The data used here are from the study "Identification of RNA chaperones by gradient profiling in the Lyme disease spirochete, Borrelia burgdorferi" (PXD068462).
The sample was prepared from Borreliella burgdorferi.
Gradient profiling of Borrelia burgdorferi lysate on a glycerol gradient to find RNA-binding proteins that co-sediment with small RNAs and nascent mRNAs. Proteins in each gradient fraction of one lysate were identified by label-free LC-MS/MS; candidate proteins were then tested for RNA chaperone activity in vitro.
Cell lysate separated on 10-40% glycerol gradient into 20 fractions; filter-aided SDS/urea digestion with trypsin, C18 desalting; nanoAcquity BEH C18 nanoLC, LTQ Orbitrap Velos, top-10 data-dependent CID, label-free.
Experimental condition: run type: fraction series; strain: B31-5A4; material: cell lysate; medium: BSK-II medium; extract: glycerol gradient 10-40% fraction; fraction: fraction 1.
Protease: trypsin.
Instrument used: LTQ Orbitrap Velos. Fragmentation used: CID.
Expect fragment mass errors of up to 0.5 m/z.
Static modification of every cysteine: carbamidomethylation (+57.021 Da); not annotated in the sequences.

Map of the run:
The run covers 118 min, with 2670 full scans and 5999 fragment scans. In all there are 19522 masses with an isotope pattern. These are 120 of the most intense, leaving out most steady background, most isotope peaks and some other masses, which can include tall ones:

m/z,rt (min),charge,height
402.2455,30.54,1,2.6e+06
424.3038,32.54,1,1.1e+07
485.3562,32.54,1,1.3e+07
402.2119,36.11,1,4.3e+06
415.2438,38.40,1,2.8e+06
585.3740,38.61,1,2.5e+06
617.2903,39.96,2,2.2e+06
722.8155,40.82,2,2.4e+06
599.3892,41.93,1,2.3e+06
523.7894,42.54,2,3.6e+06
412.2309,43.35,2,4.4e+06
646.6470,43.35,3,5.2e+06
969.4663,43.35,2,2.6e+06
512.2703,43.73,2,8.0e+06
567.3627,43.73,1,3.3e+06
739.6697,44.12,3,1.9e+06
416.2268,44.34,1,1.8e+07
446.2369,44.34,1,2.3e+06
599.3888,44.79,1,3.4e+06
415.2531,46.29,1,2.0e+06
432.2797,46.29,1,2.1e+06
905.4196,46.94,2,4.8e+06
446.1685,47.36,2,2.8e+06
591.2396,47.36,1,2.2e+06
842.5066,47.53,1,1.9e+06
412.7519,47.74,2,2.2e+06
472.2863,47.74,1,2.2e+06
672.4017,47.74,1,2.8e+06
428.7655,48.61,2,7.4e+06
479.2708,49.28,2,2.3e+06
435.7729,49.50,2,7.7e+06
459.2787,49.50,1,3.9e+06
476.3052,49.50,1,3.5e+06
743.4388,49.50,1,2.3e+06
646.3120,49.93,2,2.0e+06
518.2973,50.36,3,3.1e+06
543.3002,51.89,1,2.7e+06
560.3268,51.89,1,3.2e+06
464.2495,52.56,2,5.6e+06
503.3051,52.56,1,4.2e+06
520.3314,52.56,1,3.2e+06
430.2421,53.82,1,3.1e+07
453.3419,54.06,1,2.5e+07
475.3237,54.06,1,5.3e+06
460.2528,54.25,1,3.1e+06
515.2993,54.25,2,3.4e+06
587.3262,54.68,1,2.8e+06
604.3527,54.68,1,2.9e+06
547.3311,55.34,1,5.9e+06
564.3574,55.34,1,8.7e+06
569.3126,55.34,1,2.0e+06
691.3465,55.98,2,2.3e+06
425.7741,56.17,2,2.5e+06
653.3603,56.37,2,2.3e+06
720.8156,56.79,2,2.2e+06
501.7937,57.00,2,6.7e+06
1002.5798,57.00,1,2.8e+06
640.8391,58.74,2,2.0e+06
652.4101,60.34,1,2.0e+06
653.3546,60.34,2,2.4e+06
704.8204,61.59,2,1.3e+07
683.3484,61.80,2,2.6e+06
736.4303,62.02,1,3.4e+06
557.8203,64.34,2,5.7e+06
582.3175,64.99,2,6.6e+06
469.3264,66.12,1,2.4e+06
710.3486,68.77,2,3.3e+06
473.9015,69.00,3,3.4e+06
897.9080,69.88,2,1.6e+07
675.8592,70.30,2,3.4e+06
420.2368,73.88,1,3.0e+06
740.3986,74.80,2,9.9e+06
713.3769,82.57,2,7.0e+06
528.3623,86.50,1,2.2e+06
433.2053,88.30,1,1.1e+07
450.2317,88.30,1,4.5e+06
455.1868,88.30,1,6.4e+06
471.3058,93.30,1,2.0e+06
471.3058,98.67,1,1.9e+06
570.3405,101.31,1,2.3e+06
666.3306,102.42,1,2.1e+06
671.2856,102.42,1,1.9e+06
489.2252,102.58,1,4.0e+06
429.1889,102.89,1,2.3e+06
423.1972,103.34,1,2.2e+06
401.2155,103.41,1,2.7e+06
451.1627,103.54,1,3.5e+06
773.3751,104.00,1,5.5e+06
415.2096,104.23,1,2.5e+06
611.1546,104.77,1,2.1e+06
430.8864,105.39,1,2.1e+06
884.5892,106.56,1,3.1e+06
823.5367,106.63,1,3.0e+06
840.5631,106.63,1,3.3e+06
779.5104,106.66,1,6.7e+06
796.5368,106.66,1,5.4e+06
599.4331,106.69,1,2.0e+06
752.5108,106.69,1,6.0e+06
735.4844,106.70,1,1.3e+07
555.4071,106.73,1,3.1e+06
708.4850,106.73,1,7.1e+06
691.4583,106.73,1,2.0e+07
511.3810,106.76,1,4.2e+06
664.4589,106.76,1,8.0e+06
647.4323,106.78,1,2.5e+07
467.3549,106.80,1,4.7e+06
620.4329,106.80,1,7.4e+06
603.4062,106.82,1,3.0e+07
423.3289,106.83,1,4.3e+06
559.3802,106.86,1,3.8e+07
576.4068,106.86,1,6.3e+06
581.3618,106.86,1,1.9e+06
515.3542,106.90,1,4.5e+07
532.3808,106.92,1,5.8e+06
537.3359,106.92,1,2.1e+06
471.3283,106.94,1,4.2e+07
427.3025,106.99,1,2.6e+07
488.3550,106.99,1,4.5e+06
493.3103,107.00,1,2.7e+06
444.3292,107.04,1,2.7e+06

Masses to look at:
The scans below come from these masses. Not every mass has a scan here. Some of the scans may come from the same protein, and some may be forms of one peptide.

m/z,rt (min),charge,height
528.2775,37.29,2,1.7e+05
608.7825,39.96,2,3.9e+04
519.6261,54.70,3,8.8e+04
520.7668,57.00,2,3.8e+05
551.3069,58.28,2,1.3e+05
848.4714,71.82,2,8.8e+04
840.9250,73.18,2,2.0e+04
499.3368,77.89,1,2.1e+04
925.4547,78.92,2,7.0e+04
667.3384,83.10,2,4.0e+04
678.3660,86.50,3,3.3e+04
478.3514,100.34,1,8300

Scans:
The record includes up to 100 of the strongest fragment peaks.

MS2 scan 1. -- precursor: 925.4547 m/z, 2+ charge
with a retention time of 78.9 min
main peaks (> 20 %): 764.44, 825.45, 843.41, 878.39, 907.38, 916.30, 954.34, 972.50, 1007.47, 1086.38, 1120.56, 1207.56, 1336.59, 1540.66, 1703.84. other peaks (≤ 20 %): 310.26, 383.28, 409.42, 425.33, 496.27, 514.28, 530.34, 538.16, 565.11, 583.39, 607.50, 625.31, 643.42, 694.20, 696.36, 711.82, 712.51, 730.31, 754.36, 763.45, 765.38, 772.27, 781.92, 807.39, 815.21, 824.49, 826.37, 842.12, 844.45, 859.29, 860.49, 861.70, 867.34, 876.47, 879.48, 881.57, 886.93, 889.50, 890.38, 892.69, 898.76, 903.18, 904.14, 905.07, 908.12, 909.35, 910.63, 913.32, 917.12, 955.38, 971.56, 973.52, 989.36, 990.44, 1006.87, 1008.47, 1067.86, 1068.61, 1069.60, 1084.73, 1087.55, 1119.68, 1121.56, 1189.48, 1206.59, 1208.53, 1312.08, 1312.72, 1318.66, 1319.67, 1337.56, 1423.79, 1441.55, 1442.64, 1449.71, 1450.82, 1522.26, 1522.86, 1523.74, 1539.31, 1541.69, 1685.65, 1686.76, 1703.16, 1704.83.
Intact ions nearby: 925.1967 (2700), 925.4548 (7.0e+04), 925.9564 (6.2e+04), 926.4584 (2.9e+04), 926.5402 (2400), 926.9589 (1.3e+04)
Top hit: AESLIESLENPEEVYK 99%
Source protein: DUF1893 domain-containing protein (BB_0429, O51390)
Marked peaks:
ion	m/z
y2	310.26
b4-H2O	383.28
b5-H2O	496.27
b5	514.28
y4	538.16
b6-H2O	625.31
b6	643.42
b7	730.31
y6	764.44
y6 iso1	765.38
y13²⁺	781.92
b8-H2O or y14²⁺	825.45
b8	843.41
b8 iso1	844.45
y7	878.39
y7 iso1	879.48
parent-H2O²⁺	916.30
b9-H2O	954.34
b9-H2O iso1	955.38
b9	972.50
b9 iso1	973.52
y8-H2O	989.36
y8	1007.47
y8 iso1	1008.47
b10-H2O	1068.61
b10	1086.38
b10 iso1	1087.55
y9	1120.56
y9 iso1	1121.56
y10-H2O	1189.48
y10	1207.56
y10 iso1	1208.53
b12	1312.72
y11-H2O	1318.66
y11	1336.59
y11 iso1	1337.56
b13	1441.55
b13 iso1	1442.64
y12	1449.71
y12 iso1	1450.82
b14-NH3	1523.74
b14	1540.66
b14 iso1	1541.69
b15	1703.84
b15 iso1	1704.83

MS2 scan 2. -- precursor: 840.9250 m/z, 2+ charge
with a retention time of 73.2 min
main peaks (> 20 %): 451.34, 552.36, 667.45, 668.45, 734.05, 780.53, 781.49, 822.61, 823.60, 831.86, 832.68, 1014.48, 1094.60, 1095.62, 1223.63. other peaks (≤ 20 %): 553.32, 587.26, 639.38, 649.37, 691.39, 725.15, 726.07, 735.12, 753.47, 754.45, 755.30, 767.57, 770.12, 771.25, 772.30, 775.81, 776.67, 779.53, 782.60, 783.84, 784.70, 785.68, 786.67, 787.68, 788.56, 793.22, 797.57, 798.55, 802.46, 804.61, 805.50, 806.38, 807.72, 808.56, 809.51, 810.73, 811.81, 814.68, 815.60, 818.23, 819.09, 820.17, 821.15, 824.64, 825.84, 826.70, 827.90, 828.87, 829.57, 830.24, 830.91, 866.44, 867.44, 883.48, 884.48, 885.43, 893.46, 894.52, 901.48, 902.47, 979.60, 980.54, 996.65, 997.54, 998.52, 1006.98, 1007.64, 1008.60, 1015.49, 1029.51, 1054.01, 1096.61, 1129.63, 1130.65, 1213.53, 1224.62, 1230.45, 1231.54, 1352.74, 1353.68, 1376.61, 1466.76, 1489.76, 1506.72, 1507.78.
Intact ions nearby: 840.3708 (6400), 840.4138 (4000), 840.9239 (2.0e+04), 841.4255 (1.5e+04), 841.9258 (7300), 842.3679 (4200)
Top hit: ITNEESNLLDTYIR 99%
Source protein: Complement regulator acquiring protein 1 (zsa69, Q5W2C0)
Marked peaks:
ion	m/z
y3	451.34
y4	552.36
y4 iso1	553.32
b5	587.26
y5-H2O	649.37
y5	667.45
y5 iso1	668.45
y12²⁺	734.05
y6	780.53
y6 iso1	781.49
y13²⁺	784.70
parent-H2O²⁺	831.86
b8-H2O	883.48
b8-NH3	884.48
b8-NH3 iso1	885.43
y7	893.46
y7 iso1	894.52
b8	901.48
b8 iso1	902.47
b9-NH3	997.54
b9-NH3 iso1	998.52
y8	1007.64
y8 iso1	1008.60
b9	1014.48
b9 iso1	1015.49
y9	1094.60
y9 iso1	1095.62
b10	1129.63
b10 iso1	1130.65
b11-NH3	1213.53
y10	1223.63
y10 iso1	1224.62
y11	1352.74
y11 iso1	1353.68
b12-NH3	1376.61
y12	1466.76
b13-NH3	1489.76
b13	1506.72
b13 iso1	1507.78

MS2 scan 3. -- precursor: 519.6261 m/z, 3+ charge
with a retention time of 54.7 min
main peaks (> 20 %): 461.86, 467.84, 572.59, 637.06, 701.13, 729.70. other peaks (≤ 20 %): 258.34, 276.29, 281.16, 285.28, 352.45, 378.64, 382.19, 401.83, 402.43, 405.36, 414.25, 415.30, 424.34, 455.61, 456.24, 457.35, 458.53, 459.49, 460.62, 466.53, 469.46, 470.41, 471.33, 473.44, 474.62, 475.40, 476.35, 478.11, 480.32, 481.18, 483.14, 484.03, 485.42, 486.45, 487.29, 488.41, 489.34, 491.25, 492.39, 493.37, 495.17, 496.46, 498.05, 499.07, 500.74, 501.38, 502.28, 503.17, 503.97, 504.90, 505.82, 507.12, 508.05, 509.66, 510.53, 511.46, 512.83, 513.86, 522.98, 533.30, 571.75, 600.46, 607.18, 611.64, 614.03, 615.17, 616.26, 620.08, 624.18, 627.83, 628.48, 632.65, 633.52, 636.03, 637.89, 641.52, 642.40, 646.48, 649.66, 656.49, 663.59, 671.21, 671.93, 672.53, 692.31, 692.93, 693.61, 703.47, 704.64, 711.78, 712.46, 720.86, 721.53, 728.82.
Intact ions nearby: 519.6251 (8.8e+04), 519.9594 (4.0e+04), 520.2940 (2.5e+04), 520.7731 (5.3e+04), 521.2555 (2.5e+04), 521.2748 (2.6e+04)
Top hit: VGQEVEIVGIKETR 99%
Source protein: Elongation factor Tu (tuf, P50062)
Marked peaks:
ion	m/z
b4	414.25
b4 iso1	415.30
y8²⁺	458.53
y12³⁺	467.84
y4	533.30
y10²⁺	572.59
y11²⁺	637.06
y12²⁺	701.13
y6	703.47
y13-NH3²⁺ or y13-H2O²⁺	720.86
y13²⁺	729.70

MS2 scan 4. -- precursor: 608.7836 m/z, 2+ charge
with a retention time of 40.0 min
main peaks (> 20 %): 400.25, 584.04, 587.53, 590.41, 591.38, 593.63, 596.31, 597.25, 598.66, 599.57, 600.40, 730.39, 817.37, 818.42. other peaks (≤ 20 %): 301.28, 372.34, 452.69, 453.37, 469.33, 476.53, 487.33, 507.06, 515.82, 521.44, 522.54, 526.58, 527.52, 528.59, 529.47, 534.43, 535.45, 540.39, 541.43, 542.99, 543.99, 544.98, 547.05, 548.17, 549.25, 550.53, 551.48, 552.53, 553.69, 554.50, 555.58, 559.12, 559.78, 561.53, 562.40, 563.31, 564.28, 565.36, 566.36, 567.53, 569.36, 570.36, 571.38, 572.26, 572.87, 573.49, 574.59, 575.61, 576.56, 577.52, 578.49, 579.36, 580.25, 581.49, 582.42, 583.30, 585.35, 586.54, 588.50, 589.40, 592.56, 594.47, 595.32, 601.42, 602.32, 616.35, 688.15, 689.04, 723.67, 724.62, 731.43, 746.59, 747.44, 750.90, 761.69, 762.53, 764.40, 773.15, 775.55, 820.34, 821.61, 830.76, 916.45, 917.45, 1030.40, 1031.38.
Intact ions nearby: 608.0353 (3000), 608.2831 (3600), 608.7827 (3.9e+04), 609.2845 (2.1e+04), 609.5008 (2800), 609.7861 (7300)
Top hit: VSNVSNYYDR 99%
Source protein: Uncharacterized membrane protein BB_D15 (BB_D15, P70841)
Marked peaks:
ion	m/z
b3	301.28
a4	372.34
b4	400.25
y3	453.37
b5-H2O	469.33
b5	487.33
y8²⁺	515.82
parent-H2O²⁺	599.57
y4	616.35
y5	730.39
y5 iso1	731.43
b7-NH3	747.44
b7	764.40
y6	817.37
y6 iso1	818.42
y7	916.45
y7 iso1	917.45
y8	1030.40
y8 iso1	1031.38

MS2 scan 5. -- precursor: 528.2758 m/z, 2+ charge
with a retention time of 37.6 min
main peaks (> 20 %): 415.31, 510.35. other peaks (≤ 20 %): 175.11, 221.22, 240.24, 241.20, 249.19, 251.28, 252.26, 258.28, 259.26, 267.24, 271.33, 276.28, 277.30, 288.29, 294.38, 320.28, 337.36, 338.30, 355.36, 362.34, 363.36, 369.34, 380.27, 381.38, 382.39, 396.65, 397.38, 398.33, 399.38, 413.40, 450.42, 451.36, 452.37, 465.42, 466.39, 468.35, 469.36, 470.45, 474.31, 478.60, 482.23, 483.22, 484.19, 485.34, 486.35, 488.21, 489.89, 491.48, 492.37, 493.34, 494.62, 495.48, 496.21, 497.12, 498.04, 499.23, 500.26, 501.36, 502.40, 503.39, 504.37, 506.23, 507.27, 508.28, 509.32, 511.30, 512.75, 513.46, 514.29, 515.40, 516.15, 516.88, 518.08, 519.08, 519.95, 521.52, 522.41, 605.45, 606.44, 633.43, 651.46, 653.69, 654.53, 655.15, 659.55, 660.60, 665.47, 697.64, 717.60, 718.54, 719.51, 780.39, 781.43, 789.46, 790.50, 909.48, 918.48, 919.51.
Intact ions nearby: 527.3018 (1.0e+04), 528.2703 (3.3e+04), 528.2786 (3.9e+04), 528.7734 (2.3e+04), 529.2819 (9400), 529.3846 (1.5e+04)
Top hit: HEAISIEEK 90%
Source protein: Protein GrpE (grpE, P28609)
Marked peaks:
ion	m/z
b2-H2O	249.19
b2	267.24
y2	276.28
y4-NH3	501.36
y4-NH3 iso1	502.40
parent-H2O²⁺	519.08
b7	780.39
b7 iso1	781.43
y7	789.46
y7 iso1	790.50
b8	909.48
y8	918.48
y8 iso1	919.51

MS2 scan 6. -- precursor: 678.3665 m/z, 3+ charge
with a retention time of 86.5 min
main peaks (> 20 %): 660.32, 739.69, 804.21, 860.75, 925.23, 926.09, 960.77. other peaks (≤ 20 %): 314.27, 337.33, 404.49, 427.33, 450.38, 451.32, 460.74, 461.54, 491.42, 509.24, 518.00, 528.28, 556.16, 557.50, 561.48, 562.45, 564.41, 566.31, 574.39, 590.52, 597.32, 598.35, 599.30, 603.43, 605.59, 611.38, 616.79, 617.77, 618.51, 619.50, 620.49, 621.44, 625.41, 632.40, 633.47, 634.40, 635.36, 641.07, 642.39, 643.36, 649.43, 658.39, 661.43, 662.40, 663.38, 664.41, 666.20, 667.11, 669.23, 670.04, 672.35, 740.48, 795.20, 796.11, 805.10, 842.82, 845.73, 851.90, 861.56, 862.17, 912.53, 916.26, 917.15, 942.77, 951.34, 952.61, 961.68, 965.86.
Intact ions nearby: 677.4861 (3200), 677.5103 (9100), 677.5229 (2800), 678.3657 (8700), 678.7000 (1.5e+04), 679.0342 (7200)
Top hit: IAELENEISNLKDLYLR 99%
Source protein: Protein GrpE (grpE, P28609)
Marked peaks:
ion	m/z
b3	314.27
b4	427.33
y8²⁺	518.00
y9²⁺	561.48
y4	564.41
y10²⁺	617.77
a6	642.39
y12²⁺	739.69
y13²⁺	804.21
y14²⁺	860.75
y15-H2O²⁺	916.26
y15²⁺	925.23
y16²⁺	960.77

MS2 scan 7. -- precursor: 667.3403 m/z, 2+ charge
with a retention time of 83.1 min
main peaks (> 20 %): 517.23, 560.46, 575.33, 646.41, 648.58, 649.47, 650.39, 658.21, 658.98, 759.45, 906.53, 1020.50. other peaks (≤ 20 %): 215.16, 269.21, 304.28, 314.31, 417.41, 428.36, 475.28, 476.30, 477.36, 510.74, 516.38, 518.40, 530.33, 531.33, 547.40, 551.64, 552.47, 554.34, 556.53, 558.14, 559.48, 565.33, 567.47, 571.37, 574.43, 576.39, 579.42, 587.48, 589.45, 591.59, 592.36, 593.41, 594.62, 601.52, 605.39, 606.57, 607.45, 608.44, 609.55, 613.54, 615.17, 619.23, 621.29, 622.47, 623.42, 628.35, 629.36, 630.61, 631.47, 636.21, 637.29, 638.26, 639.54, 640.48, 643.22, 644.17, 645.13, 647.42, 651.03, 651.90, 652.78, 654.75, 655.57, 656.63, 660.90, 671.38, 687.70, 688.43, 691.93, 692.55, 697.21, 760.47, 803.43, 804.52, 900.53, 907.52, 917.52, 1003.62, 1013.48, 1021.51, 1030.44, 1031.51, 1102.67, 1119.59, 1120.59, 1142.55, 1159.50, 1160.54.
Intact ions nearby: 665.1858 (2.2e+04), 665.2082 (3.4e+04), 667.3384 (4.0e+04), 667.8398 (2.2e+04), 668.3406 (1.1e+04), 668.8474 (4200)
Top hit: DVVNFLDNLER 99%
Source protein: Protein GrpE (grpE, P28609)
Marked peaks:
ion	m/z
b2	215.16
y2	304.28
b3	314.31
y3	417.41
b4	428.36
y4	531.33
y9²⁺	560.46
b5	575.33
b5 iso1	576.39
y5-H2O	628.35
y5	646.41
y5 iso1	647.42
parent-H2O²⁺	658.21
b6-NH3	671.38
b6	688.43
y6	759.45
y6 iso1	760.47
b7	803.43
b7 iso1	804.52
b8-NH3	900.53
y7	906.53
y7 iso1	907.52
b8	917.52
y8	1020.50
y8 iso1	1021.51
b9	1030.44
b9 iso1	1031.51
y9	1119.59
y9 iso1	1120.59
b10-NH3	1142.55
b10	1159.50
b10 iso1	1160.54

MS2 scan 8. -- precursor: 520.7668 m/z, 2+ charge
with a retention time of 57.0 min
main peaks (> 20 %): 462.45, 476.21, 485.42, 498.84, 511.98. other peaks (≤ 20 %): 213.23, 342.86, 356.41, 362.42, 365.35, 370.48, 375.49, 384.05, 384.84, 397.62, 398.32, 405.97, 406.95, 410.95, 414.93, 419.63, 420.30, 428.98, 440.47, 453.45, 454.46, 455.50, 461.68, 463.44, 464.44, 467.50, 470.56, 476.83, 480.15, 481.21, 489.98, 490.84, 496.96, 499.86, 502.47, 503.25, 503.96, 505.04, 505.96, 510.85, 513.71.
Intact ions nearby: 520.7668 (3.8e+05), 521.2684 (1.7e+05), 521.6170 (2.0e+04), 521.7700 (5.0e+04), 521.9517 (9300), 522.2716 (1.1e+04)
Top hit: not identified

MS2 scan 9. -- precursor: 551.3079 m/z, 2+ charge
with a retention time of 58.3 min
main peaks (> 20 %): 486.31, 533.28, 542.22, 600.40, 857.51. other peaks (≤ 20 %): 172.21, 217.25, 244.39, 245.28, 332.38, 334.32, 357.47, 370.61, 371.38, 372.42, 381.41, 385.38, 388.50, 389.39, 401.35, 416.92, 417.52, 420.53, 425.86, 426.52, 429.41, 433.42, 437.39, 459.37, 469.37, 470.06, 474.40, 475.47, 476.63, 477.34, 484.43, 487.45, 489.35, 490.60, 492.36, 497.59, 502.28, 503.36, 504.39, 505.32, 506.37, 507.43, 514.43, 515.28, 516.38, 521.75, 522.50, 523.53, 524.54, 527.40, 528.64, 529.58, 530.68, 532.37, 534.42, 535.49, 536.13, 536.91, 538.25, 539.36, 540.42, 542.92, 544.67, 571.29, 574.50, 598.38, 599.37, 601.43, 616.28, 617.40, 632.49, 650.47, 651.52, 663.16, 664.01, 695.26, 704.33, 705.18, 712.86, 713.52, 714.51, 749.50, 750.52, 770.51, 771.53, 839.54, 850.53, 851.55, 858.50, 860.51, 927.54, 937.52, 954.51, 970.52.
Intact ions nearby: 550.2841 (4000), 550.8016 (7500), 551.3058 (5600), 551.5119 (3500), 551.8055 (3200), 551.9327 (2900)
Top hit: MISGLNPTLR 99%
Source protein: DUF1893 domain-containing protein (BB_0429, O51390)
Marked peaks:
ion	m/z
a2	217.25
b2	245.28
b3	332.38
y8²⁺	429.41
a5	474.40
y4	486.31
y4 iso1	487.45
b5	502.28
b5 iso1	503.36
parent-H2O²⁺	542.22
b6-NH3	599.37
y5	600.40
y5 iso1	601.43
b6	616.28
b6 iso1	617.40
y7	770.51
y7 iso1	771.53
y8	857.51
y8 iso1	858.50
y9	970.52

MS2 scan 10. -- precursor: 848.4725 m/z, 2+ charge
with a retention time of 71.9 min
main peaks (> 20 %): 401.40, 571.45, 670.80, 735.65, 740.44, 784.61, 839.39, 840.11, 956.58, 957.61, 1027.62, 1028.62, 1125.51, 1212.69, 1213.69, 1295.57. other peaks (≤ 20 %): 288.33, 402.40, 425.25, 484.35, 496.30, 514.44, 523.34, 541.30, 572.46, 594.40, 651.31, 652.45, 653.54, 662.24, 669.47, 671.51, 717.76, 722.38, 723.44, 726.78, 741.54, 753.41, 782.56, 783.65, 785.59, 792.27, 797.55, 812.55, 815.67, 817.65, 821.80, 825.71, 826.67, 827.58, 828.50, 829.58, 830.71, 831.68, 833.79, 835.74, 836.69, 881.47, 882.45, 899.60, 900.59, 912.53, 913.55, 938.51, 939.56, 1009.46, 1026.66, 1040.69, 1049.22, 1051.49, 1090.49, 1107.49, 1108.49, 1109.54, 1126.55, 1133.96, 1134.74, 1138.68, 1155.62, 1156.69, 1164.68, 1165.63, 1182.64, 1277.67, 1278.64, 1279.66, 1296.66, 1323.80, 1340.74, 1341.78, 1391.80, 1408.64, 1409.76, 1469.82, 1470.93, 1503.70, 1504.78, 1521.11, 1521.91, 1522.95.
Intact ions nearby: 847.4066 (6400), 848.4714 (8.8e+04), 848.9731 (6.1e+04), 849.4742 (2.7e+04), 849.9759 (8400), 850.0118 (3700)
Top hit: ILEQGQAGDNVGLLLR 99%
Source protein: Elongation factor Tu (tuf, P50062)
Marked peaks:
ion	m/z
y2	288.33
y3	401.40
y3 iso1	402.40
b4	484.35
y4	514.44
b5-H2O	523.34
b5	541.30
y5	571.45
y5 iso1	572.46
b6-H2O	651.31
b6	669.47
y13²⁺ or y6	670.80
b7-H2O	722.38
y14²⁺	735.65
b7	740.44
b7 iso1	741.54
y7	784.61
y7 iso1	785.59
b8	797.55
parent-H2O²⁺	839.39
y8-H2O	881.47
y8-H2O iso1	882.45
y8	899.60
y8 iso1	900.59
b9	912.53
b9 iso1	913.55
y9-H2O	938.51
y9	956.58
y9 iso1	957.61
b10	1026.66
y10	1027.62
y10 iso1	1028.62
b11-H2O	1107.49
b11-NH3	1108.49
b11-NH3 iso1	1109.54
b11	1125.51
b11 iso1	1126.55
y11-NH3	1138.68
y11	1155.62
y11 iso1	1156.69
b12-H2O	1164.68
b12-NH3	1165.63
b12	1182.64
y12	1212.69
y12 iso1	1213.69
b13-H2O	1277.67
b13-NH3	1278.64
b13-NH3 iso1	1279.66
b13	1295.57
b13 iso1	1296.66
y13-NH3	1323.80
y13	1340.74
y13 iso1	1341.78
b14-NH3	1391.80
b14	1408.64
b14 iso1	1409.76
y14	1469.82
y14 iso1	1470.93
b15-NH3	1504.78
b15	1521.91
b15 iso1	1522.95

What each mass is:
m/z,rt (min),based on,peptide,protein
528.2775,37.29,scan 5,HEAISIEEK,grpE
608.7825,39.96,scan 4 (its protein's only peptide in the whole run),VSNVSNYYDR,BB_D15 (rests on one peptide)
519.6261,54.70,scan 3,VGQEVEIVGIKETR,tuf
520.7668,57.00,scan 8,unlabelled,-
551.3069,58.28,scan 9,MISGLNPTLR,DUF1893 domain-containing protein (O51390)
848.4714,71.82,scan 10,ILEQGQAGDNVGLLLR,tuf
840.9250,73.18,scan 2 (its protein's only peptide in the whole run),ITNEESNLLDTYIR,zsa69 (rests on one peptide)
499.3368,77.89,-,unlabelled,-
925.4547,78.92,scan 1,AESLIESLENPEEVYK,DUF1893 domain-containing protein (O51390)
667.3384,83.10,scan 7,DVVNFLDNLER,grpE
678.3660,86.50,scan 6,IAELENEISNLKDLYLR,grpE
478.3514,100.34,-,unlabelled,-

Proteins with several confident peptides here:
- Scans 1 and 9: 2 peptides of DUF1893 domain-containing protein (BB_0429, O51390). These scans cover residues 1-10 and 102-117 of its 129 residues.
- Scans 3 and 10: 2 peptides of Elongation factor Tu (tuf, P50062). These scans cover residues 240-253 and 266-281 of its 394 residues.
- Scans 5, 6 and 7: 3 peptides of Protein GrpE (grpE, P28609). These scans cover residues 38-54, 84-94 and 144-152 of its 187 residues.